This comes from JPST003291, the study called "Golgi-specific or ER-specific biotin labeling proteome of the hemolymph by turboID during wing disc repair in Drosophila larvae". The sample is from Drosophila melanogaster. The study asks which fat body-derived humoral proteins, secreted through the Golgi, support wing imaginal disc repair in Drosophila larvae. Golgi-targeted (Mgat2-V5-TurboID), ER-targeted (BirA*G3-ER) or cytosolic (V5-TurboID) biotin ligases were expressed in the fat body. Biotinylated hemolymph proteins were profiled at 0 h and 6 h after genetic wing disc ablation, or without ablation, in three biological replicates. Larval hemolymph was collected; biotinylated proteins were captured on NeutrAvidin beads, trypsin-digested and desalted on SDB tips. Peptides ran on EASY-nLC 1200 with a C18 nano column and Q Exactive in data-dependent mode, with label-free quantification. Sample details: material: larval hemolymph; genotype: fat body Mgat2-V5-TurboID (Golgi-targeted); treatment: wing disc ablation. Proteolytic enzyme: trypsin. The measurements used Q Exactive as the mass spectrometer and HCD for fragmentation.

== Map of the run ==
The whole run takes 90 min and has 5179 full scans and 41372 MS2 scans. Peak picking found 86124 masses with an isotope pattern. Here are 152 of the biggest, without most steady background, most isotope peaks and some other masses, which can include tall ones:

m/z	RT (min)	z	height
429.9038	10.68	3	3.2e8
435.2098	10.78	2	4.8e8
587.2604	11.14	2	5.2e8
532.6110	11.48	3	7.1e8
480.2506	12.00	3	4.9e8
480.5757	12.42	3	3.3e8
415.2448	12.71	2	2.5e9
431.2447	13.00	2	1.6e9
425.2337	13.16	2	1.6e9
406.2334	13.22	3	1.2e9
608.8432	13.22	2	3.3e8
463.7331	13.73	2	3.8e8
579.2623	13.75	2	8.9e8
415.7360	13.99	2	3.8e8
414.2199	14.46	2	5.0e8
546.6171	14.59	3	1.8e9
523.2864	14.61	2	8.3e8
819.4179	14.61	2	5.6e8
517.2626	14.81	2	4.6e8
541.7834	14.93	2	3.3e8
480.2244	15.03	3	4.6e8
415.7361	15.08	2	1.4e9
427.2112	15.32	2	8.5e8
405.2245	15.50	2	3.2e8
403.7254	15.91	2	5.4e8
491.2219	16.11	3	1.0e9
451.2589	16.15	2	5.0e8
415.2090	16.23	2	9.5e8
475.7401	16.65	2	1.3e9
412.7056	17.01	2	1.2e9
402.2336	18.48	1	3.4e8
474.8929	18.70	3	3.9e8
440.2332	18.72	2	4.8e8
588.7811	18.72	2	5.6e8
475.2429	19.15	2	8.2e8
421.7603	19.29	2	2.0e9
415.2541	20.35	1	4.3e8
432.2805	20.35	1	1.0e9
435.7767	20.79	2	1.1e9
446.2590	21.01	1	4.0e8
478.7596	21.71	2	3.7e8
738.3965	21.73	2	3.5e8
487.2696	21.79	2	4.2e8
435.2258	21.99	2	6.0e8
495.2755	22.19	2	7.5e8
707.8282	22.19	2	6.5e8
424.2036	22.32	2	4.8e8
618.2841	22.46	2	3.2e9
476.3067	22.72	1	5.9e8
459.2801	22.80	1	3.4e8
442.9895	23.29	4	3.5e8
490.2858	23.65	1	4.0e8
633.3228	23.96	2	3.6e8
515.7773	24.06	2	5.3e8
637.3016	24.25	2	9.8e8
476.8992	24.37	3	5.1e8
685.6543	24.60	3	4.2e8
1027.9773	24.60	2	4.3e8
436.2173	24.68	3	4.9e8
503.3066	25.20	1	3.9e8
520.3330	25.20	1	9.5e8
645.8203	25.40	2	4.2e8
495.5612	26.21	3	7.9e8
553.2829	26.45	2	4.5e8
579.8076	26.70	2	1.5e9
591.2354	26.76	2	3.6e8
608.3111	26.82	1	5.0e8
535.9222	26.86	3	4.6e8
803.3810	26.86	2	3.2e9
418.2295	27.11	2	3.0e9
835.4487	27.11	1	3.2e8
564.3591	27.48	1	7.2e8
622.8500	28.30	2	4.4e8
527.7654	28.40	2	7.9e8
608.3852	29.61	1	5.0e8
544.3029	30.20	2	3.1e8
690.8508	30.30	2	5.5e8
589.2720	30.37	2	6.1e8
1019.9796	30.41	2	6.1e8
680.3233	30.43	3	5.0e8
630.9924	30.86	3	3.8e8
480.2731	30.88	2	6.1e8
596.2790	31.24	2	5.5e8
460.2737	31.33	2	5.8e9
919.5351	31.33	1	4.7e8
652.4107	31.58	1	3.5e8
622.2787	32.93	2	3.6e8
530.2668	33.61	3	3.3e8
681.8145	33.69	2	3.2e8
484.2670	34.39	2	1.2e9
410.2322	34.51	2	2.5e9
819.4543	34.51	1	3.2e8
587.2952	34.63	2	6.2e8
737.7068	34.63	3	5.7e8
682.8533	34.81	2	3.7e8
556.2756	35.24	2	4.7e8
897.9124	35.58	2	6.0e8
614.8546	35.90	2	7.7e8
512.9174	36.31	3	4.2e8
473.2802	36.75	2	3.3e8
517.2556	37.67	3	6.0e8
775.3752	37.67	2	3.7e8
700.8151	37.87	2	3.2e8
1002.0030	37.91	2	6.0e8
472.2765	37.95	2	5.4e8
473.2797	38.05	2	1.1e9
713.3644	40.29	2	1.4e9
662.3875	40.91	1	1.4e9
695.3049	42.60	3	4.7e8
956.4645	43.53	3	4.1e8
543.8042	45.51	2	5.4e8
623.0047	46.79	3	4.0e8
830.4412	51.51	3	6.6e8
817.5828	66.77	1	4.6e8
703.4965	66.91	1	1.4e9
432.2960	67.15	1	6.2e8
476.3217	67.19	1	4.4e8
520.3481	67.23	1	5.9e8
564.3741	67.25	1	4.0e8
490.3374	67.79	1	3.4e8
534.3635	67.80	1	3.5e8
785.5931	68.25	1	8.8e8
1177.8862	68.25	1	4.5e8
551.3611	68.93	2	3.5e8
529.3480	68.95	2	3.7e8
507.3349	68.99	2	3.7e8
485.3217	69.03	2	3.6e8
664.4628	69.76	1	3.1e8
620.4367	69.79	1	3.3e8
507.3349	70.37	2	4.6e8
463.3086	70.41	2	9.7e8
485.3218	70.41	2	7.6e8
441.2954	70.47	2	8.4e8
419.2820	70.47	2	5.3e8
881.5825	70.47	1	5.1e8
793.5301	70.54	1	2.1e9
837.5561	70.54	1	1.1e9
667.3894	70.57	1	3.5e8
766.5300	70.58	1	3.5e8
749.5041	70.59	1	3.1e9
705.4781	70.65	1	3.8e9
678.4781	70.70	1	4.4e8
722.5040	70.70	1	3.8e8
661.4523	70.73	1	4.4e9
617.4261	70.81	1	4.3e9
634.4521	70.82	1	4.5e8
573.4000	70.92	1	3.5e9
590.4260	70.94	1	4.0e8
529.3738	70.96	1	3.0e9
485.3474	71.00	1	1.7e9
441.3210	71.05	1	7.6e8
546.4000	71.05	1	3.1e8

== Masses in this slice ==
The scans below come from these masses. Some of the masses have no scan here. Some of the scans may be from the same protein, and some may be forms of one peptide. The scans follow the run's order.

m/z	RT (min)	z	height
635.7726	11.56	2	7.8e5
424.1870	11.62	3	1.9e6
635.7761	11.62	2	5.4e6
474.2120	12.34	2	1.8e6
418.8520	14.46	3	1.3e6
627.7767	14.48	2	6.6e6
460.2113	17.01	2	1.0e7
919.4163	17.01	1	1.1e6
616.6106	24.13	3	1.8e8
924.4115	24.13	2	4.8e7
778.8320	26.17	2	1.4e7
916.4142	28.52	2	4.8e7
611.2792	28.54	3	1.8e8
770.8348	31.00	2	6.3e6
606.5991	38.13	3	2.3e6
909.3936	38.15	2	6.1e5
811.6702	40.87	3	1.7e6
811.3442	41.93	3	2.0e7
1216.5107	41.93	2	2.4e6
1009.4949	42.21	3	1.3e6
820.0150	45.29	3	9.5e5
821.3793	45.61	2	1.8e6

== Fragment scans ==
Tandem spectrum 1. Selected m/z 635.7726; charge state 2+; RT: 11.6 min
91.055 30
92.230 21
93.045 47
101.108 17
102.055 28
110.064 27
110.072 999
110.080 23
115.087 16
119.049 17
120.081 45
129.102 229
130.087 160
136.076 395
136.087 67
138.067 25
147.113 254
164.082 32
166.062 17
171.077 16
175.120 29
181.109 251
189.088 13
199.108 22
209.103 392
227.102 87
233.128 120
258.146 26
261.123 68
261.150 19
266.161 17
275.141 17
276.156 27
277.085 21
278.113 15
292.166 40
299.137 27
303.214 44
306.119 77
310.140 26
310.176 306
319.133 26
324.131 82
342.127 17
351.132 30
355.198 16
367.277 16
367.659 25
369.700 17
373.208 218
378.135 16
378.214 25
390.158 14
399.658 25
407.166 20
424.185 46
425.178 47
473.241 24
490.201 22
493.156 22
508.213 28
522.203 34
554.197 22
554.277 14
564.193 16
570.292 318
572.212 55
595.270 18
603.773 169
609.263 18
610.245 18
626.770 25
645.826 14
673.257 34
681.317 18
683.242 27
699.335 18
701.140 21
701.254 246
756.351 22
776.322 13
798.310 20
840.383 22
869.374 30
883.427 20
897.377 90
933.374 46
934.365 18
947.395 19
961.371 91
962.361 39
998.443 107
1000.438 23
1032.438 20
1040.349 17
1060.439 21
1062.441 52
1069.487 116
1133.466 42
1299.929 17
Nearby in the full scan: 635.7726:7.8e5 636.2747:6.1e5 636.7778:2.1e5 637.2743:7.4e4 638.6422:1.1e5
Best hit: HADTM[Oxidation]EPYYK
Chance of being right: 0.99
Source protein: Larval serum protein 1 beta chain (Lsp1beta, P11996)
Annotated peaks: 147.113 (y1), 310.176 (y2), 473.241 (y3), 570.292 (y4), 699.335 (y5), 1062.441 (y8), 209.103 (b2), 324.131 (b3), 425.178 (b4), 572.212 (b5), 701.254 (b6), 351.132 (b6 2+), 798.310 (b7), 399.658 (b7 2+), 961.371 (b8), 129.102 (y1-H2O), 130.087 (y1-NH3), 292.166 (y2-H2O), 998.443 (y8-CH4SO), 1069.487 (y9-CH4SO), 306.119 (b3-H2O), 407.166 (b4-H2O), 508.213 (b5-CH4SO), 554.197 (b5-H2O), 683.242 (b6-H2O), 342.127 (b6-H2O 2+), 897.377 (b8-CH4SO), 1060.439 (b9-CH4SO), 181.109 (a2), 673.257 (a6), 933.374 (a8), 603.773 (prec-CH4SO 2+), 626.770 (prec-H2O 2+), 199.108 (int. EP-CO), 227.102 (int. EP), 233.128 (int. PY-CO), 261.123 (int. PY), 277.085 (int. M[Oxidation]E), 378.135 (int. TM[Oxidation]E), 424.185 (int. PYY), 101.108 (immonium K), 102.055 (immonium E), 110.072 (immonium H), 136.076 (immonium Y)

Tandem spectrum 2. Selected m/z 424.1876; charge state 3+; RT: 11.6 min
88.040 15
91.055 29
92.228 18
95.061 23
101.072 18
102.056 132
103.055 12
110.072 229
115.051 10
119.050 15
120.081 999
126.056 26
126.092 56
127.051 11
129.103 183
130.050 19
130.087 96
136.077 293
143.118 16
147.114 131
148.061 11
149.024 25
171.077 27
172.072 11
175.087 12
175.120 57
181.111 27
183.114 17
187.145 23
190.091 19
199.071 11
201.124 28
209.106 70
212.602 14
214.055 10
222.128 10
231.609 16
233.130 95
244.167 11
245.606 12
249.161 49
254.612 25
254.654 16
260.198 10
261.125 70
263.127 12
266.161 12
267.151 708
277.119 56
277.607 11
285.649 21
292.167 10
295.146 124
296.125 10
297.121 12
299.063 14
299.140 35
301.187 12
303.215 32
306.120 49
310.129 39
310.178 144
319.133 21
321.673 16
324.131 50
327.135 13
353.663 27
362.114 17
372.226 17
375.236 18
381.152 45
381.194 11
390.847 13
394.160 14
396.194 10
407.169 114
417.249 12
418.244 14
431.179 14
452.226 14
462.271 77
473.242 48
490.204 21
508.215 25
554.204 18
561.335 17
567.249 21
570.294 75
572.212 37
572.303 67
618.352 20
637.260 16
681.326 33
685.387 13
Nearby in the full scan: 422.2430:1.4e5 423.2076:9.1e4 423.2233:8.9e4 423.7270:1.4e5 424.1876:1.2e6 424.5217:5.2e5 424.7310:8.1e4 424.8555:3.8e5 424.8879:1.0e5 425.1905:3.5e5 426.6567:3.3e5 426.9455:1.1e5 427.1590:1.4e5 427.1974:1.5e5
The same neutral mass as scan 1, at another charge and at about the same time. Recurring here: scan 1's b2, b3, b5, y1, y2, y3 and y4.
Best hit: HADTM[Oxidation]EPYYK
Chance of being right: 0.90
Source protein: Larval serum protein 1 beta chain (Lsp1beta, P11996)
Annotated peaks: 147.114 (y1), 310.178 (y2), 473.242 (y3), 570.294 (y4), 285.649 (y4 2+), 567.249 (y9 2+), 209.106 (b2), 324.131 (b3), 572.212 (b5), 129.103 (y1-H2O), 130.087 (y1-NH3), 292.167 (y2-H2O), 681.326 (y5-H2O), 306.120 (b3-H2O), 407.169 (b4-H2O), 508.215 (b5-CH4SO), 554.204 (b5-H2O), 277.607 (b5-H2O 2+), 637.260 (b6-CH4SO), 181.111 (a2), 88.040 (immonium D), 102.056 (immonium E), 110.072 (immonium H), 136.077 (immonium Y)

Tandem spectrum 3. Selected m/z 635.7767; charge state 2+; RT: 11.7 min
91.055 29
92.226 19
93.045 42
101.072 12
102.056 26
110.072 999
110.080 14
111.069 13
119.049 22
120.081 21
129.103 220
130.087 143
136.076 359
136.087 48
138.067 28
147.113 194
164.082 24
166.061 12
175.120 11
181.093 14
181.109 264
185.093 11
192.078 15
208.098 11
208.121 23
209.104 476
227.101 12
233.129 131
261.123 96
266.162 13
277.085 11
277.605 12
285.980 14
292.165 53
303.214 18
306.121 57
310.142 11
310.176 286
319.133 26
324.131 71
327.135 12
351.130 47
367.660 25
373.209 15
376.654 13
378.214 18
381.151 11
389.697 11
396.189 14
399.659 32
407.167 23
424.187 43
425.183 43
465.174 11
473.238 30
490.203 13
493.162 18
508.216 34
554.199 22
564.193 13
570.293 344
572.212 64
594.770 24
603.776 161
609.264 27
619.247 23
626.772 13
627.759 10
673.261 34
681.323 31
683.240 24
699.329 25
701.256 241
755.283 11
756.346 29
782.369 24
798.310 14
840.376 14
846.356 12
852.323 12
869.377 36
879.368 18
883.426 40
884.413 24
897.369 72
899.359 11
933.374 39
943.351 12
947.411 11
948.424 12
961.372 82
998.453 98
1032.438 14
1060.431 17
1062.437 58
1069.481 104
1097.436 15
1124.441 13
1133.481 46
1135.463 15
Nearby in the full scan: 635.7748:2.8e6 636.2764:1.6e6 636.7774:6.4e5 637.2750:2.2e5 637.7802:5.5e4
Same neutral mass as scan 2, at another charge and at about the same time. Recurring here: scan 2's b2, b3, b5, y1, y2, y3 and y4.
Best hit: HADTM[Oxidation]EPYYK
Chance of being right: 0.99
Source protein: Larval serum protein 1 beta chain (Lsp1beta, P11996)
Annotated peaks: 147.113 (y1), 310.176 (y2), 473.238 (y3), 570.293 (y4), 699.329 (y5), 947.411 (y7), 1062.437 (y8), 1133.481 (y9), 209.104 (b2), 324.131 (b3), 425.183 (b4), 572.212 (b5), 701.256 (b6), 351.130 (b6 2+), 798.310 (b7), 399.659 (b7 2+), 961.372 (b8), 1124.441 (b9), 129.103 (y1-H2O), 130.087 (y1-NH3), 292.165 (y2-H2O), 681.323 (y5-H2O), 782.369 (y6-CH4SO), 883.426 (y7-CH4SO), 998.453 (y8-CH4SO), 1069.481 (y9-CH4SO), 306.121 (b3-H2O), 407.167 (b4-H2O), 508.216 (b5-CH4SO), 554.199 (b5-H2O), 277.605 (b5-H2O 2+), 683.240 (b6-H2O), 897.369 (b8-CH4SO), 943.351 (b8-H2O), 1060.431 (b9-CH4SO), 181.109 (a2), 673.261 (a6), 933.374 (a8), 603.776 (prec-CH4SO 2+), 626.772 (prec-H2O 2+), 227.101 (int. EP), 233.129 (int. PY-CO), 261.123 (int. PY), 277.085 (int. M[Oxidation]E), 327.135 (int. YY), 424.187 (int. PYY), 493.162 (int. DTM[Oxidation]E), 102.056 (immonium E), 110.072 (immonium H), 136.076 (immonium Y)

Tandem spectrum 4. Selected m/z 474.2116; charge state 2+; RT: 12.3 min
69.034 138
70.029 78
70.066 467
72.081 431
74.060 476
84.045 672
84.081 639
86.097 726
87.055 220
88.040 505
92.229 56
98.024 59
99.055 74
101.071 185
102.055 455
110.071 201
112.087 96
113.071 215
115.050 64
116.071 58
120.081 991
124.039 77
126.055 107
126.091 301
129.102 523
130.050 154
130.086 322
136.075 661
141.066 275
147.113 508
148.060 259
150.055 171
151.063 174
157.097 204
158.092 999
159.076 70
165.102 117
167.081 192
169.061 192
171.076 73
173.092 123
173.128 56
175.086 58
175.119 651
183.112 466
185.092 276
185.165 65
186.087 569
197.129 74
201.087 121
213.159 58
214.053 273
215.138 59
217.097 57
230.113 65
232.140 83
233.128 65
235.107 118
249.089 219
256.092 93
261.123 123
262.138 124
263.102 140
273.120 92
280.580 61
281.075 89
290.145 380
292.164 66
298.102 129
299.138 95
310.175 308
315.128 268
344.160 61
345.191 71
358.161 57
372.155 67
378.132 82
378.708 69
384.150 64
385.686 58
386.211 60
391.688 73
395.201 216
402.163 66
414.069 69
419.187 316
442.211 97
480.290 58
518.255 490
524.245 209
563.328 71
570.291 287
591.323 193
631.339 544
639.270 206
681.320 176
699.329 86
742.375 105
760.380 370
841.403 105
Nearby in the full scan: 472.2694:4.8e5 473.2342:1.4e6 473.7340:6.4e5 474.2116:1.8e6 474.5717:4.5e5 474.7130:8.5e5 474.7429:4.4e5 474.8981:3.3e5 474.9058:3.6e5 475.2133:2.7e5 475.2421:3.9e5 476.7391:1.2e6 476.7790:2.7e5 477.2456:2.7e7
Best hit: TM[Oxidation]EPYYK
Chance of being right: 0.50
Alternatives: something unlisted [0.50]
Source protein: Larval serum protein 1 beta chain (Lsp1beta, P11996), if the peptide is right
Annotated peaks: 147.113 (y1), 310.175 (y2), 570.291 (y4), 699.329 (y5), 249.089 (b2), 378.132 (b3), 129.102 (y1-H2O), 130.086 (y1-NH3), 292.164 (y2-H2O), 681.320 (y5-H2O), 185.092 (b2-CH4SO), 74.060 (a1), 442.211 (prec-CH4SO 2+), 70.066 (immonium P), 84.045 (immonium E-H2O), 84.081 (immonium K-NH3), 102.055 (immonium E), 136.075 (immonium Y)

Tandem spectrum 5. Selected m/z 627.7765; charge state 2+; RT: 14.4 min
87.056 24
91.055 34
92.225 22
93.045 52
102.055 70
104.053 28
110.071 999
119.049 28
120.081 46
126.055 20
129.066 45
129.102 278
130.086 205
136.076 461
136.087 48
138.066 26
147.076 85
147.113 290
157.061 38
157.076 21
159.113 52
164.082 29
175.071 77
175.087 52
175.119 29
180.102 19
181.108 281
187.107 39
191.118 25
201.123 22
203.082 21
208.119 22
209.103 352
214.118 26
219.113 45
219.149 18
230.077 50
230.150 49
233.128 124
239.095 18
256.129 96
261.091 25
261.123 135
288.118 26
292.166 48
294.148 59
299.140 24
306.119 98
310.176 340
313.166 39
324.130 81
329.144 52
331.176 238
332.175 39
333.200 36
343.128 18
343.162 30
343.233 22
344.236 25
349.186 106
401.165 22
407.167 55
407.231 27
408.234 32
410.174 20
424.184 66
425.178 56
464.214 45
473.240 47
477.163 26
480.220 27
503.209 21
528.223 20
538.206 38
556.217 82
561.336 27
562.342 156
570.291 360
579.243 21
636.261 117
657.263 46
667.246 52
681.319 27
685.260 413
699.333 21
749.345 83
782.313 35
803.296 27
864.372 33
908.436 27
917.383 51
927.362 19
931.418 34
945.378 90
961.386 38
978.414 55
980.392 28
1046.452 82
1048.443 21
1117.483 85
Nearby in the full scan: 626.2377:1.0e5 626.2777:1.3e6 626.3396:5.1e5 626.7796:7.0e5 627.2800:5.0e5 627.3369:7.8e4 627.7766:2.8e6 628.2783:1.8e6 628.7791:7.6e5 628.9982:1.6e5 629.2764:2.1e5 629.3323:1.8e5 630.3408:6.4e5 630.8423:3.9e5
Compared with scan 1, this peptide measures about 15.99 Da lighter. Shared peaks include scan 1's b2, b3, b4, y1, y2, y3, y4 and y5. Shifted by that mass: scan 1's b5 to 556.217, b6 to 685.260, b7 to 782.313, b8 to 945.378, y8 to 1046.452.
Best hit: HADTMEPYYK
Chance of being right: 0.99
Source protein: Larval serum protein 1 beta chain (Lsp1beta, P11996)
Annotated peaks: 147.113 (y1), 310.176 (y2), 473.240 (y3), 570.291 (y4), 699.333 (y5), 931.418 (y7), 1046.452 (y8), 1117.483 (y9), 209.103 (b2), 324.130 (b3), 425.178 (b4), 556.217 (b5), 685.260 (b6), 782.313 (b7), 945.378 (b8), 129.102 (y1-H2O), 130.086 (y1-NH3), 292.166 (y2-H2O), 681.319 (y5-H2O), 306.119 (b3-H2O), 407.167 (b4-H2O), 538.206 (b5-H2O), 667.246 (b6-H2O), 927.362 (b8-H2O), 181.108 (a2), 528.223 (a5), 657.263 (a6), 917.383 (a8), 233.128 (int. PY-CO), 261.091 (int. ME), 261.123 (int. PY), 288.118 (int. ADT), 424.184 (int. PYY), 477.163 (int. DTME), 102.055 (immonium E), 104.053 (immonium M), 110.071 (immonium H), 136.076 (immonium Y)

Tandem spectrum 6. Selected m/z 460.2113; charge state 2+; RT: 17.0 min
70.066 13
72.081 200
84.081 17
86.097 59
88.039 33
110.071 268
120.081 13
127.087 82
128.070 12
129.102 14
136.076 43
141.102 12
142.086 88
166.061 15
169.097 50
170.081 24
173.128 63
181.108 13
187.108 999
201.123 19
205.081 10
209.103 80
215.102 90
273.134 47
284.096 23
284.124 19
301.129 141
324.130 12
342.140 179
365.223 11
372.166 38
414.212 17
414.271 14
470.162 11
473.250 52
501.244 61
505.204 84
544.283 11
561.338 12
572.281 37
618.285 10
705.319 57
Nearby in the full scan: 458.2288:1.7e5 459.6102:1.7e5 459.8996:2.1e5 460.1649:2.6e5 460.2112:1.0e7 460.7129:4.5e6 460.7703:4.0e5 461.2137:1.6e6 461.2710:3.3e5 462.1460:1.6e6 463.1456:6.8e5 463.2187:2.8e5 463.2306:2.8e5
Best hit: DVSIYHAD
Chance of being right: 0.99
Source protein: Larval serum protein 1 beta chain (Lsp1beta, P11996)
Annotated peaks: 205.081 (y2), 342.140 (y3), 505.204 (y4), 618.285 (y5), 705.319 (y6), 215.102 (b2), 324.130 (y3-H2O), 284.124 (b3-H2O), 88.039 (a1), 187.108 (a2), 173.128 (int. SI-CO), 181.108 (int. HA-CO), 201.123 (int. SI), 209.103 (int. HA), 273.134 (int. YH-CO), 301.129 (int. YH), 372.166 (int. YHA), 414.212 (int. IYH), 501.244 (int. SIYH), 72.081 (immonium V), 86.097 (immonium L/I), 110.071 (immonium H), 136.076 (immonium Y)

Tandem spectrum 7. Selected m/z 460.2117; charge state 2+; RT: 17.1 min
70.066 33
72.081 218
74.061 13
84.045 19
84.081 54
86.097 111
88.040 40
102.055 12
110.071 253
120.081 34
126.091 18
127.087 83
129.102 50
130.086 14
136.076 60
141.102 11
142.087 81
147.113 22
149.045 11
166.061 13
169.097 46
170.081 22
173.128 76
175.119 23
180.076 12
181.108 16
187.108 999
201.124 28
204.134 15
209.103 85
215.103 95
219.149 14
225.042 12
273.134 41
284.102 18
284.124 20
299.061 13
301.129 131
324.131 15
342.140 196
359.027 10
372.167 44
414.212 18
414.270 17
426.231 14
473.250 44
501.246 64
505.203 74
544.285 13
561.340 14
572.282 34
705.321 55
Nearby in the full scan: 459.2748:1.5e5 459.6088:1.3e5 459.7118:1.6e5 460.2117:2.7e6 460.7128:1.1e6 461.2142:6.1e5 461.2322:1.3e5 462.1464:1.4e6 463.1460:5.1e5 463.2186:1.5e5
The same neutral mass and time as scan 6, whose b2, y3, y4 and y6 are here too. So this is probably the same peptide, though this scan can't settle it alone.
Best hit: no reliable match

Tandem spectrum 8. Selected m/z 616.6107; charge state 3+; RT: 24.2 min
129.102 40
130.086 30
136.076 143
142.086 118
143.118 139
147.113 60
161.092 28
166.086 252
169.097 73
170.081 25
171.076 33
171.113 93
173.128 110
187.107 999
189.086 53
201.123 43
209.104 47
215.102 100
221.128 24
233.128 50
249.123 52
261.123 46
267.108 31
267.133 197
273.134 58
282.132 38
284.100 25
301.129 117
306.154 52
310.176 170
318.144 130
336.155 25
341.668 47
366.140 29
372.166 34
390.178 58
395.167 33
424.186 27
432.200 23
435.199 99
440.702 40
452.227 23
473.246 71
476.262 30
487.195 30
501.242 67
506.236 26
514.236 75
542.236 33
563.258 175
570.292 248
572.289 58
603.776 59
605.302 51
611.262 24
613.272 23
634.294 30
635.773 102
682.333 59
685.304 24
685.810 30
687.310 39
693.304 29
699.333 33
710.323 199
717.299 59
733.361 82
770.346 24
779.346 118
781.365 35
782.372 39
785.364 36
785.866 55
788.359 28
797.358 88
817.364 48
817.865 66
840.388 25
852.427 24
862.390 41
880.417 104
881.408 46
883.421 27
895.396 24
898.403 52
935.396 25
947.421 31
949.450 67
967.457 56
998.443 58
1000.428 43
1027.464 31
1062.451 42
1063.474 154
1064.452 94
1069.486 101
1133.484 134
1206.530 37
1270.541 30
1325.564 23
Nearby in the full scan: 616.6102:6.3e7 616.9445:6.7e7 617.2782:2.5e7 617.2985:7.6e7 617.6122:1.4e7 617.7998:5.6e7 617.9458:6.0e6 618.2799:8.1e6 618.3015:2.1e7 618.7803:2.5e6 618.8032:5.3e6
Against scan 2, the neutral mass is about 577.27 Da heavier. The peaks in common include that scan's y1, y2, y3 and y4.
Best hit: DVSIYHADTM[Oxidation]EPYYK
Chance of being right: 0.99
Source protein: Larval serum protein 1 beta chain (Lsp1beta, P11996)
Annotated peaks: 147.113 (y1), 310.176 (y2), 473.246 (y3), 570.292 (y4), 699.333 (y5), 947.421 (y7), 1062.451 (y8), 1133.484 (y9), 1270.541 (y10), 635.773 (y10 2+), 717.299 (y11 2+), 817.364 (y13 2+), 215.102 (b2), 129.102 (y1-H2O), 130.086 (y1-NH3), 782.372 (y6-CH4SO), 883.421 (y7-CH4SO), 998.443 (y8-CH4SO), 1069.486 (y9-CH4SO), 603.776 (y10-CH4SO 2+), 685.304 (y11-CH4SO 2+), 785.364 (y13-CH4SO 2+), 187.107 (a2), 372.166 (int. YHA), 424.186 (int. PYY), 487.195 (int. YHAD), 501.242 (int. SIYH), 136.076 (immonium Y), 685.810 (y11-CH4SO 2+ 13C), 785.866 (y13-CH4SO 2+ 13C), 817.865 (y13 2+ 13C)

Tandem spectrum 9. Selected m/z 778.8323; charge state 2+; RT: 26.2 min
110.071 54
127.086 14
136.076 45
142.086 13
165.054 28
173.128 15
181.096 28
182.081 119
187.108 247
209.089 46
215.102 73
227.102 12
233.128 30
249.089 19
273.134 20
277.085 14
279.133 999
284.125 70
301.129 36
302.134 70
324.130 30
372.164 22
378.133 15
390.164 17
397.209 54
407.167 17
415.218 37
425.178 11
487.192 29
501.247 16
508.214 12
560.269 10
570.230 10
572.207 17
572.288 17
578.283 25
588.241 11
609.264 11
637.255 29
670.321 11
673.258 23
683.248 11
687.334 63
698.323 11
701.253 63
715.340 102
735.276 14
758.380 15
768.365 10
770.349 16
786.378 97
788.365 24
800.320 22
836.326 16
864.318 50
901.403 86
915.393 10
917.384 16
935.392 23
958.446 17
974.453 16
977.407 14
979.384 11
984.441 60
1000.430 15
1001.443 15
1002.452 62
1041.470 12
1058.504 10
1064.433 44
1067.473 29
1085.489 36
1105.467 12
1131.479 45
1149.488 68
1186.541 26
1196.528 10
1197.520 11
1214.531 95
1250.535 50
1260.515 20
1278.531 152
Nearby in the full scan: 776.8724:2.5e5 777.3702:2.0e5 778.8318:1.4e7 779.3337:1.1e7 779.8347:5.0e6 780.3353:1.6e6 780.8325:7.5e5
Compared with scan 8, this peptide measures about 291.16 Da lighter. The peaks in common include scan 8's b2. Shifted by that mass: scan 8's y3 to 182.081 (y1 here), y4 to 279.133 (y2 here), y10 to 979.384 (y8 here).
Best hit: DVSIYHADTM[Oxidation]EPY
Chance of being right: 0.99
Source protein: Larval serum protein 1 beta chain (Lsp1beta, P11996)
Annotated peaks: 182.081 (y1), 279.133 (y2), 979.384 (y8), 215.102 (b2), 302.134 (b3), 415.218 (b4), 578.283 (b5), 715.340 (b6), 786.378 (b7), 901.403 (b8), 1002.452 (b9), 1149.488 (b10), 1278.531 (b11), 390.164 (y3-H2O), 284.125 (b3-H2O), 397.209 (b4-H2O), 560.269 (b5-H2O), 768.365 (b7-H2O), 984.441 (b9-H2O), 1085.489 (b10-CH4SO), 1131.479 (b10-H2O), 1214.531 (b11-CH4SO), 1260.515 (b11-H2O), 187.108 (a2), 758.380 (a7), 974.453 (a9), 1250.535 (a11), 227.102 (int. EP), 249.089 (int. TM[Oxidation]), 273.134 (int. YH-CO), 277.085 (int. M[Oxidation]E), 301.129 (int. YH), 324.130 (int. HAD), 372.164 (int. YHA), 378.133 (int. TM[Oxidation]E), 425.178 (int. HADT), 487.192 (int. YHAD), 501.247 (int. SIYH), 110.071 (immonium H), 136.076 (immonium Y)

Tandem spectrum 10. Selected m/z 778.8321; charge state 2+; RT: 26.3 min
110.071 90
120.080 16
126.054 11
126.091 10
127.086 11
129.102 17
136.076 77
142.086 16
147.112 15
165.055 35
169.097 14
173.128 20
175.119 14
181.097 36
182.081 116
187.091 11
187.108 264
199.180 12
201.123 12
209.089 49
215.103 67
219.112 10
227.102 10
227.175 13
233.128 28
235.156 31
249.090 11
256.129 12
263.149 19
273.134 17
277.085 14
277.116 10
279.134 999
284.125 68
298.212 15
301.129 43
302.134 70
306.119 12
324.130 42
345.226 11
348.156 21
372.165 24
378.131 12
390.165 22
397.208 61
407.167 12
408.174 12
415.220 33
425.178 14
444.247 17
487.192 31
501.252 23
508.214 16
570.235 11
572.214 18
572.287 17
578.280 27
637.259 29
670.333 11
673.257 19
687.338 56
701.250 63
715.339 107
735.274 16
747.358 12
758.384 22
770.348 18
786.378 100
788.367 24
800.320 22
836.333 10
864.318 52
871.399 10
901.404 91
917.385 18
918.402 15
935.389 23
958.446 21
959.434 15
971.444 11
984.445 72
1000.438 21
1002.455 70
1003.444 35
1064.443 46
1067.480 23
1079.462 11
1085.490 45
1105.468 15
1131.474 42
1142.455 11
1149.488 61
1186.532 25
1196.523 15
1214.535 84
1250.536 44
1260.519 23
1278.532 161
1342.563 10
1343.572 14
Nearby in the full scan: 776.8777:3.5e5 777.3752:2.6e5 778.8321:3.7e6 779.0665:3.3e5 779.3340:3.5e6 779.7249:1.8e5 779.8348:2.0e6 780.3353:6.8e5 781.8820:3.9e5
Same precursor as scan 9 and at about the same time. Recurring here: scan 9's b6, b7, b8, b9, b10, b11, y1 and y2.
Best hit: DVSIYHADTM[Oxidation]EPY
Chance of being right: 0.99
Source protein: Larval serum protein 1 beta chain (Lsp1beta, P11996)
Annotated peaks: 182.081 (y1), 279.134 (y2), 408.174 (y3), 1142.455 (y9), 1342.563 (y11), 215.103 (b2), 302.134 (b3), 415.220 (b4), 578.280 (b5), 715.339 (b6), 786.378 (b7), 901.404 (b8), 1002.455 (b9), 1149.488 (b10), 1278.532 (b11), 390.165 (y3-H2O), 284.125 (b3-H2O), 397.208 (b4-H2O), 984.445 (b9-H2O), 1085.490 (b10-CH4SO), 1131.474 (b10-H2O), 1214.535 (b11-CH4SO), 1260.519 (b11-H2O), 187.108 (a2), 758.384 (a7), 1250.536 (a11), 173.128 (int. SI-CO), 201.123 (int. SI), 227.102 (int. EP), 249.090 (int. TM[Oxidation]), 273.134 (int. YH-CO), 277.085 (int. M[Oxidation]E), 301.129 (int. YH), 324.130 (int. HAD), 372.165 (int. YHA), 378.131 (int. TM[Oxidation]E), 425.178 (int. HADT), 487.192 (int. YHAD), 110.071 (immonium H), 136.076 (immonium Y), 1343.572 (y11 13C)

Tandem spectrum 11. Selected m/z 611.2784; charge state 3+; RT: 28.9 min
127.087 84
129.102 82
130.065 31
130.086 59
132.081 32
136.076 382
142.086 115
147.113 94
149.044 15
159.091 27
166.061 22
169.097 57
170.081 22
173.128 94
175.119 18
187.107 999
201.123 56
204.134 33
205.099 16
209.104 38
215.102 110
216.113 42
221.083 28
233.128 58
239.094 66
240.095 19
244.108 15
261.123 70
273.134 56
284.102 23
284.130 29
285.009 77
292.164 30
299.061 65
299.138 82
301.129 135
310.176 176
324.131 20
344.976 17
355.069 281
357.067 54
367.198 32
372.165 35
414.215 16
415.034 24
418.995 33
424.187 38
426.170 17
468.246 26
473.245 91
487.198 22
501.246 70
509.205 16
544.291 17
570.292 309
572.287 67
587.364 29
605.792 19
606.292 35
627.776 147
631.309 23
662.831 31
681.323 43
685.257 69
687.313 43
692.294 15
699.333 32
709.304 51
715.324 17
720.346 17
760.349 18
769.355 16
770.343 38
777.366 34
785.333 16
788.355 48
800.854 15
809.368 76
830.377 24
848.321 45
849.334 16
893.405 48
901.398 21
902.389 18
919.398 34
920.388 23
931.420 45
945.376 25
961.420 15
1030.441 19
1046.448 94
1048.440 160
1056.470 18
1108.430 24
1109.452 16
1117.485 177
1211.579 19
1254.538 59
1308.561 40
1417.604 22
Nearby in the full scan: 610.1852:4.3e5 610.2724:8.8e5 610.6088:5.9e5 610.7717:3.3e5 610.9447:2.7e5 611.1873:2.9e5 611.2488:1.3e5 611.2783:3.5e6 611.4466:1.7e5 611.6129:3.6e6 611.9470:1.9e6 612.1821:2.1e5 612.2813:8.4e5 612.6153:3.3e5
Compared with scan 8, the neutral mass is about 16.00 Da lighter. Shared peaks include that scan's b2, y1, y2, y4 and y5. Moved by the same mass, divided by the ion's charge: that scan's y7 to 931.420, y8 to 1046.448, y9 to 1117.485, y10 to 1254.538, y10 2+ to 627.776.
Best hit: DVSIYHADTMEPYYK
Chance of being right: 0.99
Source protein: Larval serum protein 1 beta chain (Lsp1beta, P11996)
Annotated peaks: 147.113 (y1), 310.176 (y2), 570.292 (y4), 699.333 (y5), 830.377 (y6), 931.420 (y7), 1046.448 (y8), 1117.485 (y9), 1254.538 (y10), 627.776 (y10 2+), 1417.604 (y11), 709.304 (y11 2+), 809.368 (y13 2+), 215.102 (b2), 901.398 (b8), 129.102 (y1-H2O), 130.086 (y1-NH3), 292.164 (y2-H2O), 681.323 (y5-H2O), 800.854 (y13-NH3 2+), 187.107 (a2), 173.128 (int. SI-CO), 201.123 (int. SI), 209.104 (int. HA), 233.128 (int. PY-CO), 261.123 (int. PY), 273.134 (int. YH-CO), 301.129 (int. YH), 324.131 (int. HAD), 372.165 (int. YHA), 414.215 (int. IYH), 424.187 (int. PYY), 501.246 (int. SIYH), 136.076 (immonium Y)

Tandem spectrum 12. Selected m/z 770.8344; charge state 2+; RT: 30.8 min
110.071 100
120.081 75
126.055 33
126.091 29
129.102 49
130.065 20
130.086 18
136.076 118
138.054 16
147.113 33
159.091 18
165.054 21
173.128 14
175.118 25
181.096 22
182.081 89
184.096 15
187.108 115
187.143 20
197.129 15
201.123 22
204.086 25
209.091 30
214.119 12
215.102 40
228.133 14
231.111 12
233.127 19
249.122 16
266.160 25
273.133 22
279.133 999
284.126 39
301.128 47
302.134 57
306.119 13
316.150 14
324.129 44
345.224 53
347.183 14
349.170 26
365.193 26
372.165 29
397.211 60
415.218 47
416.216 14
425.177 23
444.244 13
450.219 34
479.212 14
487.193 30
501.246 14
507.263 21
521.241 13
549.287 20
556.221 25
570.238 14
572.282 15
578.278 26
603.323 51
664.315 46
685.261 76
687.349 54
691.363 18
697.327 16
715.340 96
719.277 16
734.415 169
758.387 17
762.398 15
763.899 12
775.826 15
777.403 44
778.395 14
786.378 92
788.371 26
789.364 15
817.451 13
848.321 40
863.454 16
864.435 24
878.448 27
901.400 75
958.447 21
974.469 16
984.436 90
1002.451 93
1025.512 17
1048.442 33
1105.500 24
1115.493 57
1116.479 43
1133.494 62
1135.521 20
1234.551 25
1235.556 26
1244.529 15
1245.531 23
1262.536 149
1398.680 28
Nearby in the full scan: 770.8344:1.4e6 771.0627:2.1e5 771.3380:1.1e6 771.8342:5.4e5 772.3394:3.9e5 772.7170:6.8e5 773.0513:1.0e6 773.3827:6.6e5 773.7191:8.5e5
Compared with scan 10, the neutral mass is about 16.00 Da lighter. The peaks in common include that scan's b4, b5, b6, b7, b8, b9, y1 and y2. Moved by the same mass: that scan's b10 to 1133.494, b11 to 1262.536.
Best hit: DVSIYHADTMEPY
Chance of being right: 0.99
Source protein: Larval serum protein 1 beta chain (Lsp1beta, P11996)
Annotated peaks: 182.081 (y1), 279.133 (y2), 215.102 (b2), 302.134 (b3), 415.218 (b4), 578.278 (b5), 715.340 (b6), 786.378 (b7), 901.400 (b8), 1002.451 (b9), 1133.494 (b10), 1262.536 (b11), 284.126 (b3-H2O), 397.211 (b4-H2O), 697.327 (b6-H2O), 349.170 (b6-H2O 2+), 984.436 (b9-H2O), 1244.529 (b11-H2O), 187.108 (a2), 687.349 (a6), 758.387 (a7), 1105.500 (a10), 173.128 (int. SI-CO), 201.123 (int. SI), 273.133 (int. YH-CO), 301.128 (int. YH), 324.129 (int. HAD), 372.165 (int. YHA), 425.177 (int. HADT), 487.193 (int. YHAD), 501.246 (int. SIYH), 110.071 (immonium H), 136.076 (immonium Y)

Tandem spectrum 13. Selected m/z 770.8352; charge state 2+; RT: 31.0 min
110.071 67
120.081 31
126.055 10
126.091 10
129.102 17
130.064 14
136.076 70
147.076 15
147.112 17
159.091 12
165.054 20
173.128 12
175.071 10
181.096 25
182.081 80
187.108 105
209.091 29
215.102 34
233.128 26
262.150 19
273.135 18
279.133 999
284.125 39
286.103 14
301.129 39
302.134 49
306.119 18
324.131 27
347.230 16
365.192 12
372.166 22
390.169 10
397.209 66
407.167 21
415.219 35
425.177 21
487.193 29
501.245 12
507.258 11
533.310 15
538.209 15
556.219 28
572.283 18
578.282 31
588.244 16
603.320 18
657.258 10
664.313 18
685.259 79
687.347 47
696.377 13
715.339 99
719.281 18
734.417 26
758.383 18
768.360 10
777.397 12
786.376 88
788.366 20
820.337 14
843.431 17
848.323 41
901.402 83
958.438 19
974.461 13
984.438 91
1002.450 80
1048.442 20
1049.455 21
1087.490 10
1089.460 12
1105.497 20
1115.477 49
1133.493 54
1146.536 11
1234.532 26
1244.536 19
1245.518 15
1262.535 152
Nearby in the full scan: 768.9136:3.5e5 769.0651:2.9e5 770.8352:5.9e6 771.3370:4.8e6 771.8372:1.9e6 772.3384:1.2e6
Same precursor as scan 12 and at about the same time. Recurring here: that scan's b6, b7, b8, b9, b10, b11, y1 and y2.
Best hit: DVSIYHADTMEPY
Chance of being right: 0.99
Source protein: Larval serum protein 1 beta chain (Lsp1beta, P11996)
Annotated peaks: 182.081 (y1), 279.133 (y2), 215.102 (b2), 302.134 (b3), 415.219 (b4), 578.282 (b5), 715.339 (b6), 786.376 (b7), 901.402 (b8), 1002.450 (b9), 1133.493 (b10), 1262.535 (b11), 390.169 (y3-H2O), 284.125 (b3-H2O), 397.209 (b4-H2O), 768.360 (b7-H2O), 984.438 (b9-H2O), 1115.477 (b10-H2O), 187.108 (a2), 687.347 (a6), 758.383 (a7), 974.461 (a9), 1105.497 (a10), 1234.532 (a11), 273.135 (int. YH-CO), 301.129 (int. YH), 324.131 (int. HAD), 372.166 (int. YHA), 425.177 (int. HADT), 487.193 (int. YHAD), 501.245 (int. SIYH), 110.071 (immonium H), 136.076 (immonium Y)

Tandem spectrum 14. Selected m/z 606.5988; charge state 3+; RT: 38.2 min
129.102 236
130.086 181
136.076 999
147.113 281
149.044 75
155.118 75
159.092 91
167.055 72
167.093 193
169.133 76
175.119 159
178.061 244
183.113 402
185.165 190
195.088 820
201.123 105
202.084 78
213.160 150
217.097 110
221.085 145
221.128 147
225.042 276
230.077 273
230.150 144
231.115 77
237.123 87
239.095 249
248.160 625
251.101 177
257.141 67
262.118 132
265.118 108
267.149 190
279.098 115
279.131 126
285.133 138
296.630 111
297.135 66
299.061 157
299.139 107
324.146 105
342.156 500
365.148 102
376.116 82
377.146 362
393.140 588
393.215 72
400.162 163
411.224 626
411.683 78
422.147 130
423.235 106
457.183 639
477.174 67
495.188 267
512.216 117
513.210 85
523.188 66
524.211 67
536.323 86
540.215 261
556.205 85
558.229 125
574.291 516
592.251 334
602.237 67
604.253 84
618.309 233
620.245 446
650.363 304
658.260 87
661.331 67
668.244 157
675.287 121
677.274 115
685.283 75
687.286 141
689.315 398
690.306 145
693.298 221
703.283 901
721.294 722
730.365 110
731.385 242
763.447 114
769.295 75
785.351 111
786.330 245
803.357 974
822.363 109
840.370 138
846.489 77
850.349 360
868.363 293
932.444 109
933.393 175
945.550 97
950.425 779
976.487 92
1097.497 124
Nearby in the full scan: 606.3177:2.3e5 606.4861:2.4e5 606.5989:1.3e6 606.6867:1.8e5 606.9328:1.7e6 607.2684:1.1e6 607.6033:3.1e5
Best hit: GHFDYTFFNDYYTK
Chance of being right: 0.99
Source protein: Larval serum protein 1 beta chain (Lsp1beta, P11996)
Annotated peaks: 147.113 (y1), 248.160 (y2), 411.224 (y3), 574.291 (y4), 689.315 (y5), 803.357 (y6), 950.425 (y7), 1097.497 (y8), 195.088 (b2), 342.156 (b3), 457.183 (b4), 620.245 (b5), 721.294 (b6), 868.363 (b7), 129.102 (y1-H2O), 130.086 (y1-NH3), 230.150 (y2-H2O), 393.215 (y3-H2O), 279.131 (y4-NH3 2+), 785.351 (y6-H2O), 786.330 (y6-NH3), 933.393 (y7-NH3), 324.146 (b3-H2O), 602.237 (b5-H2O), 703.283 (b6-H2O), 850.349 (b7-H2O), 167.093 (a2), 592.251 (a5), 693.298 (a6), 840.370 (a7), 202.084 (int. ND-CO), 230.077 (int. ND), 237.123 (int. YT-CO), 251.101 (int. DY-CO), 257.141 (int. HF-CO), 262.118 (int. FN), 265.118 (int. YT), 279.098 (int. DY), 285.133 (int. HF), 377.146 (int. FND), 393.140 (int. NDY), 400.162 (int. HFD), 524.211 (int. FFND), 556.205 (int. NDYY), 136.076 (immonium Y)

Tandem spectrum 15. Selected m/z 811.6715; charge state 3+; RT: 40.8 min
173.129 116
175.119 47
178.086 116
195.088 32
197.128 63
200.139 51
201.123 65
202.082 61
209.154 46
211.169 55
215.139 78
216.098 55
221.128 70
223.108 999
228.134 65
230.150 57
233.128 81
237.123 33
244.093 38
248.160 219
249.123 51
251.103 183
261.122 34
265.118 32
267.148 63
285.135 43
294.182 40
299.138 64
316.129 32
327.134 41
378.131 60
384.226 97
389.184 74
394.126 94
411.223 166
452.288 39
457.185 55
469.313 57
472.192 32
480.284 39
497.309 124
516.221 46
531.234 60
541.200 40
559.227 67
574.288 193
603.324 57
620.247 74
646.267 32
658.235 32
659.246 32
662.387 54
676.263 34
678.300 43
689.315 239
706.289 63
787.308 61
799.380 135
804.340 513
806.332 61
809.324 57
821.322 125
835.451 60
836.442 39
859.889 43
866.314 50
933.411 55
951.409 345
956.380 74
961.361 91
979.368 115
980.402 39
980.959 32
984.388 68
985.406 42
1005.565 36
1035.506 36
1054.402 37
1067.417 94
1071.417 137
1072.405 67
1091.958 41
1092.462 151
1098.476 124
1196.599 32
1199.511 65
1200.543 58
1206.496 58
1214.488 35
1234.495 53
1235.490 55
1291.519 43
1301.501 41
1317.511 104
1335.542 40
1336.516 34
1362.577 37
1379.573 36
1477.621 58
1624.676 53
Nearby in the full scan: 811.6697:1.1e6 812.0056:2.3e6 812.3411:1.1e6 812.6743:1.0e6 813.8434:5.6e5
Compared with scan 14, this peptide measures about 615.22 Da heavier. Recurring here: that scan's y2, y3, y4 and y5.
Best hit: SYSNYGHFDYTFFN[Deamidated]DYYTK
Chance of being right: 0.99
Source protein: Larval serum protein 1 beta chain (Lsp1beta, P11996)
Annotated peaks: 248.160 (y2), 411.223 (y3), 574.288 (y4), 689.315 (y5), 804.340 (y6), 951.409 (y7), 1098.476 (y8), 1199.511 (y9), 1362.577 (y10), 1477.621 (y11), 1624.676 (y12), 1091.958 (y17 2+), 251.103 (b2), 809.324 (b7), 956.380 (b8), 1071.417 (b9), 1234.495 (b10), 1335.542 (b11), 230.150 (y2-H2O), 787.308 (y6-NH3), 933.411 (y7-H2O), 1054.402 (b9-NH3), 1317.511 (b11-H2O), 806.332 (b13-H2O 2+), 223.108 (a2), 195.088 (int. GH), 202.082 (int. SN), 221.128 (int. TF-CO), 237.123 (int. YT-CO), 249.123 (int. TF), 265.118 (int. YT), 285.135 (int. HF), 299.138 (int. YY-CO), 327.134 (int. YY), 378.131 (int. FN[Deamidated]D), 394.126 (int. N[Deamidated]DY), 457.185 (int. GHFD), 472.192 (int. NYGH), 1235.490 (b10 13C)

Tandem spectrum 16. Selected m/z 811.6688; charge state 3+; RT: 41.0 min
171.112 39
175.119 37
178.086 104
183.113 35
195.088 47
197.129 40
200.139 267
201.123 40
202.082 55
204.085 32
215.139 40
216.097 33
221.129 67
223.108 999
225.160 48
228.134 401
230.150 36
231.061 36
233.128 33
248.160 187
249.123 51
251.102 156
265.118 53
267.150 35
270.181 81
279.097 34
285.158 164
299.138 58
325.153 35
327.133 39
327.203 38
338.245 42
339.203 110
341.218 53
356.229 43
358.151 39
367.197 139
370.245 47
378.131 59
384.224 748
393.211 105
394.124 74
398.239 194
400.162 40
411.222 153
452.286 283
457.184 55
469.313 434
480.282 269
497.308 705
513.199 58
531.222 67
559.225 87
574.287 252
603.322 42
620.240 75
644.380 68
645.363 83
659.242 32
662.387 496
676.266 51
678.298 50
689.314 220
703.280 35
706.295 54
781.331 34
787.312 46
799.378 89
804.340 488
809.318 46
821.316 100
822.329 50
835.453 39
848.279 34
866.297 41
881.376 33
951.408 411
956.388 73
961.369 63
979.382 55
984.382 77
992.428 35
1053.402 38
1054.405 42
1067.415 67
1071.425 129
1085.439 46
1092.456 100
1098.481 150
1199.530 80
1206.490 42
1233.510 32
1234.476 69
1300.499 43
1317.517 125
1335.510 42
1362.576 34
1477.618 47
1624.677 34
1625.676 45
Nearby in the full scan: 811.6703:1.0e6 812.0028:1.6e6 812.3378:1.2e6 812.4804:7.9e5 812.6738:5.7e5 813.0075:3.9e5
Same precursor as scan 15 and at about the same time. Shared peaks include that scan's y5, y6, y7, y8, y9, y10, y11 and y12.
Best hit: SYSNYGHFDYTFFN[Deamidated]DYYTK
Chance of being right: 0.99
Source protein: Larval serum protein 1 beta chain (Lsp1beta, P11996)
Annotated peaks: 248.160 (y2), 411.222 (y3), 574.287 (y4), 689.314 (y5), 804.340 (y6), 951.408 (y7), 1098.481 (y8), 1199.530 (y9), 1362.576 (y10), 1477.618 (y11), 1624.677 (y12), 881.376 (y13 2+), 251.102 (b2), 809.318 (b7), 956.388 (b8), 1071.425 (b9), 1234.476 (b10), 1335.510 (b11), 230.150 (y2-H2O), 393.211 (y3-H2O), 787.312 (y6-NH3), 1053.402 (b9-H2O), 1317.517 (b11-H2O), 223.108 (a2), 781.331 (a7), 1206.490 (a10), 358.151 (int. YGH), 378.131 (int. FN[Deamidated]D), 394.124 (int. N[Deamidated]DY), 400.162 (int. HFD), 457.184 (int. GHFD), 1054.405 (b9-H2O 13C), 1625.676 (y12 13C)

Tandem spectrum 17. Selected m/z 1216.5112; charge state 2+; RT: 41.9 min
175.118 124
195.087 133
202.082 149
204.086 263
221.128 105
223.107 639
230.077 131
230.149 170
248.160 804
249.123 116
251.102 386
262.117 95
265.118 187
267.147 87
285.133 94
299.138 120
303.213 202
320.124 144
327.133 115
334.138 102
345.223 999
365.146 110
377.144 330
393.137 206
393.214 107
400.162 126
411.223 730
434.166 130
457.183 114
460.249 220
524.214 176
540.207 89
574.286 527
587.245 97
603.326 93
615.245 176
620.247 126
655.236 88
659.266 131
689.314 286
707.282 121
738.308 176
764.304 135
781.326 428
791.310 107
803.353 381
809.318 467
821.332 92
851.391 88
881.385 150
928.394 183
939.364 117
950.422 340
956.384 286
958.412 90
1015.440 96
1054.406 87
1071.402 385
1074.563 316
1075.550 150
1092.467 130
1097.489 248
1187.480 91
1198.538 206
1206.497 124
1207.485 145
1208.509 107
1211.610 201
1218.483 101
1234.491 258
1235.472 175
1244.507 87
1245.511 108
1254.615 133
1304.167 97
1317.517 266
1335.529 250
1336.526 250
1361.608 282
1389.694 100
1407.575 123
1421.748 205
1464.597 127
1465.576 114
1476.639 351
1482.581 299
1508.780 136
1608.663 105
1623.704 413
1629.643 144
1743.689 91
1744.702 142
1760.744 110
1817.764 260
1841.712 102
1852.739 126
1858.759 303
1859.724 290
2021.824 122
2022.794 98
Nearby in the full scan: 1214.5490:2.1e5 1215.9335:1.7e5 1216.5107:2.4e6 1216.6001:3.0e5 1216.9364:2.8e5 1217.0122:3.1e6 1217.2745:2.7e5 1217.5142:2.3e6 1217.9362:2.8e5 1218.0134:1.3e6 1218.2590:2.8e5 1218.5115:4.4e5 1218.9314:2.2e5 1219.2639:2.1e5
Against scan 16, this peptide measures about 0.98 Da lighter. Recurring here: that scan's b8, b9, b10, b11, y2, y3, y4 and y5. Shifted by that mass: scan 16's y6 to 803.353, y7 to 950.422, y8 to 1097.489, y9 to 1198.538, y10 to 1361.608.
Best hit: SYSNYGHFDYTFFNDYYTK
Chance of being right: 0.99
Source protein: Larval serum protein 1 beta chain (Lsp1beta, P11996)
Annotated peaks: 248.160 (y2), 411.223 (y3), 574.286 (y4), 689.314 (y5), 803.353 (y6), 950.422 (y7), 1097.489 (y8), 1198.538 (y9), 1361.608 (y10), 1476.639 (y11), 1623.704 (y12), 1760.744 (y13), 1817.764 (y14), 251.102 (b2), 615.245 (b5), 809.318 (b7), 956.384 (b8), 1071.402 (b9), 1234.491 (b10), 1335.529 (b11), 1482.581 (b12), 1629.643 (b13), 1743.689 (b14), 1858.759 (b15), 2021.824 (b16), 230.149 (y2-H2O), 393.214 (y3-H2O), 320.124 (b3-H2O), 434.166 (b4-H2O), 655.236 (b6-NH3), 791.310 (b7-H2O), 939.364 (b8-NH3), 1054.406 (b9-NH3), 1317.517 (b11-H2O), 659.266 (b11-H2O 2+), 1464.597 (b12-H2O), 1465.576 (b12-NH3), 1841.712 (b15-NH3), 223.107 (a2), 587.245 (a5), 781.326 (a7), 928.394 (a8), 1207.485 (prec-H2O 2+), 195.087 (int. GH), 202.082 (int. SN), 221.128 (int. TF-CO), 230.077 (int. ND), 249.123 (int. TF), 262.117 (int. FN), 265.118 (int. YT), 285.133 (int. HF), 299.138 (int. YY-CO), 327.133 (int. YY), 365.146 (int. YSN), 377.144 (int. FND), 393.137 (int. NDY), 400.162 (int. HFD), 457.183 (int. GHFD), 524.214 (int. FFND), 540.207 (int. FNDY), 1336.526 (b11 13C), 1744.702 (b14 13C)

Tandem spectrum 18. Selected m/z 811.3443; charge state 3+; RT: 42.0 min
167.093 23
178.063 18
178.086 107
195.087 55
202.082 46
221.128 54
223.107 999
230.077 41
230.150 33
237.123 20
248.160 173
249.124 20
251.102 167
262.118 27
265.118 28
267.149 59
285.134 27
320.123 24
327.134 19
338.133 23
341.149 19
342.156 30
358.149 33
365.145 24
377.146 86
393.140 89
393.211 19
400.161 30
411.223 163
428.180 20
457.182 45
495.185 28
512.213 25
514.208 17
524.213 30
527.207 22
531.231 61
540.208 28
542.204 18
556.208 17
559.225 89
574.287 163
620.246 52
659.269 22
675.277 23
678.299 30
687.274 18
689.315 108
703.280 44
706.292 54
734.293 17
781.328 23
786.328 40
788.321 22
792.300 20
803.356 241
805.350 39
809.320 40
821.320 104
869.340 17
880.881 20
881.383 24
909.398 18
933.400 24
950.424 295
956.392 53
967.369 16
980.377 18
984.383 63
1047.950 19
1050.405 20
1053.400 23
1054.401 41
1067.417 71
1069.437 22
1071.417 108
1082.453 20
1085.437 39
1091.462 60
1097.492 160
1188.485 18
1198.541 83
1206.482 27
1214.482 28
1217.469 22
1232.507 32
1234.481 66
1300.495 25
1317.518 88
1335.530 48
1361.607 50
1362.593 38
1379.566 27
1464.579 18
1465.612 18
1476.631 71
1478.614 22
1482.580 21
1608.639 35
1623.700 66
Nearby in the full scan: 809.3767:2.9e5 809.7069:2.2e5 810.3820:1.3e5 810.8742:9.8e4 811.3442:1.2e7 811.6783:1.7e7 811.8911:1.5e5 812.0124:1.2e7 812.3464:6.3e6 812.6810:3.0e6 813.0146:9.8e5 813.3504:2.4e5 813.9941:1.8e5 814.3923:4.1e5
The same neutral mass as scan 17, at another charge and at about the same time. Shared peaks include scan 17's y5, y6, y7, y8, y9, y10, y11 and y12.
Best hit: SYSNYGHFDYTFFNDYYTK
Chance of being right: 0.99
Source protein: Larval serum protein 1 beta chain (Lsp1beta, P11996)
Annotated peaks: 248.160 (y2), 411.223 (y3), 574.287 (y4), 689.315 (y5), 803.356 (y6), 950.424 (y7), 1097.492 (y8), 1198.541 (y9), 1361.607 (y10), 1476.631 (y11), 1623.700 (y12), 880.881 (y13 2+), 909.398 (y14 2+), 1047.950 (y16 2+), 1091.462 (y17 2+), 251.102 (b2), 338.133 (b3), 809.320 (b7), 956.392 (b8), 1071.417 (b9), 1234.481 (b10), 1335.530 (b11), 230.150 (y2-H2O), 393.211 (y3-H2O), 786.328 (y6-NH3), 933.400 (y7-NH3), 1082.453 (y17-H2O 2+), 320.123 (b3-H2O), 792.300 (b7-NH3), 1053.400 (b9-H2O), 527.207 (b9-H2O 2+), 1317.518 (b11-H2O), 1464.579 (b12-H2O), 223.107 (a2), 781.328 (a7), 1206.482 (a10), 167.093 (int. GH-CO), 195.087 (int. GH), 202.082 (int. SN), 221.128 (int. TF-CO), 230.077 (int. ND), 237.123 (int. YT-CO), 249.124 (int. TF), 262.118 (int. FN), 265.118 (int. YT), 285.134 (int. HF), 327.134 (int. YY), 342.156 (int. GHF), 358.149 (int. YGH), 365.145 (int. YSN), 377.146 (int. FND), 393.140 (int. NDY), 400.161 (int. HFD), 428.180 (int. YYT), 457.182 (int. GHFD), 524.213 (int. FFND), 540.208 (int. FNDY), 881.383 (y13 2+ 13C)

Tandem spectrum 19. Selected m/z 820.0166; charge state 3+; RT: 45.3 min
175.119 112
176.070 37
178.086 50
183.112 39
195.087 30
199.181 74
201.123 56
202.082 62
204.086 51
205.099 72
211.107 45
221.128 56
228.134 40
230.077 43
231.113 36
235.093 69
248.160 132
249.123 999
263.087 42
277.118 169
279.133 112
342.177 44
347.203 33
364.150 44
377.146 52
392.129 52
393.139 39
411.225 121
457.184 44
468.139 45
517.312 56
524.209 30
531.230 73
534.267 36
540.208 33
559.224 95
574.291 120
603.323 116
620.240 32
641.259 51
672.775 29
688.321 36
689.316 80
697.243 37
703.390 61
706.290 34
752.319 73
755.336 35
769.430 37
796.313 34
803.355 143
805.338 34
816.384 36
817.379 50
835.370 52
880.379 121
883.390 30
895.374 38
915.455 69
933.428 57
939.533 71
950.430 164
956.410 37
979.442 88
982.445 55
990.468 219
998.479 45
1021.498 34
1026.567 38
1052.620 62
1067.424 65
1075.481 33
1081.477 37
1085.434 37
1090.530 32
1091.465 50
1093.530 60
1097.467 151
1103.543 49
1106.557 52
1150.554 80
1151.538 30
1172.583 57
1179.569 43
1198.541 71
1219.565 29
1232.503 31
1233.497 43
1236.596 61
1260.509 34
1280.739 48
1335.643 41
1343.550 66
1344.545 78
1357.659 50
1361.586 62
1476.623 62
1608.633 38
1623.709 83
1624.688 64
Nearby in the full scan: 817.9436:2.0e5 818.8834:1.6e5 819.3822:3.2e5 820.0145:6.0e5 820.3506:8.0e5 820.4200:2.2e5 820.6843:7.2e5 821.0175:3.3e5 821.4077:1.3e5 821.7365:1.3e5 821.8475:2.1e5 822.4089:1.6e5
Against scan 18, this peptide measures about 26.02 Da heavier. The peaks in common include that scan's y5, y6, y7, y9, y10, y11, y12 and y17 2+. Shifted by that mass: scan 18's b2 to 277.118, b3 to 364.150, b10 to 1260.509.
Best hit: [Delta:H(2)C(2)]-SYSNYGHFDYTFFNDYYTK
Chance of being right: 0.80
Alternatives: something unlisted [0.20]
Source protein: Larval serum protein 1 beta chain (Lsp1beta, P11996), if the peptide is right
Annotated peaks: 248.160 (y2), 411.225 (y3), 574.291 (y4), 689.316 (y5), 803.355 (y6), 950.430 (y7), 1198.541 (y9), 1361.586 (y10), 1476.623 (y11), 1623.709 (y12), 1091.465 (y17 2+), 277.118 (b2), 364.150 (b3), 641.259 (b5), 1260.509 (b10), 279.133 (y4-NH3 2+), 540.208 (b9-H2O 2+), 1343.550 (b11-H2O), 672.775 (b11-NH3 2+), 249.123 (a2), 1232.503 (a10), 377.146 (int. FND), 393.139 (int. NDY), 457.184 (int. GHFD), 1233.497 (a10 13C), 1344.545 (b11-H2O 13C)

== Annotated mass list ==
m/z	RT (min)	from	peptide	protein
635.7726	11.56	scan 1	HADTM[Oxidation]EPYYK	Lsp1beta
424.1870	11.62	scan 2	HADTM[Oxidation]EPYYK	Lsp1beta
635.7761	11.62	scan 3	HADTM[Oxidation]EPYYK	Lsp1beta
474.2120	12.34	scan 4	TM[Oxidation]EPYYK (only a guess)	Lsp1beta, if the peptide is right
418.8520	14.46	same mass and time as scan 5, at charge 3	HADTMEPYYK	Lsp1beta
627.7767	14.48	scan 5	HADTMEPYYK	Lsp1beta
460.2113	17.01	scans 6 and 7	DVSIYHAD	Lsp1beta
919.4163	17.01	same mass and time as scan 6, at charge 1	DVSIYHAD	Lsp1beta
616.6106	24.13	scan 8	DVSIYHADTM[Oxidation]EPYYK	Lsp1beta
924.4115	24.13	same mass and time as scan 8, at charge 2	DVSIYHADTM[Oxidation]EPYYK	Lsp1beta
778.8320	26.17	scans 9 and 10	DVSIYHADTM[Oxidation]EPY	Lsp1beta
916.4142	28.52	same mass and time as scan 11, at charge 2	DVSIYHADTMEPYYK	Lsp1beta
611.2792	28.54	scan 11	DVSIYHADTMEPYYK	Lsp1beta
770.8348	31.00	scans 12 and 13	DVSIYHADTMEPY	Lsp1beta
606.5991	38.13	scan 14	GHFDYTFFNDYYTK	Lsp1beta
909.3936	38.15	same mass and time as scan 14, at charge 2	GHFDYTFFNDYYTK	Lsp1beta
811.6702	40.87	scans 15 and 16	SYSNYGHFDYTFFN[Deamidated]DYYTK	Lsp1beta
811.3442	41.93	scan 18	SYSNYGHFDYTFFNDYYTK	Lsp1beta
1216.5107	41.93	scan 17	SYSNYGHFDYTFFNDYYTK	Lsp1beta
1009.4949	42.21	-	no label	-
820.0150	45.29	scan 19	[Delta:H(2)C(2)]-SYSNYGHFDYTFFNDYYTK (uncertain)	Lsp1beta, if the peptide is right
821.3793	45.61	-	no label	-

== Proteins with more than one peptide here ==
- Scans 1, 2, 3, 5, 6, 8, 9, 10, 11, 12, 13, 14, 15, 16, 17 and 18: 6 peptides of Larval serum protein 1 beta chain (Lsp1beta, P11996). These scans cover residues 750-764 and 767-785 of its 789 residues. Scans 4 and 19 may belong here too.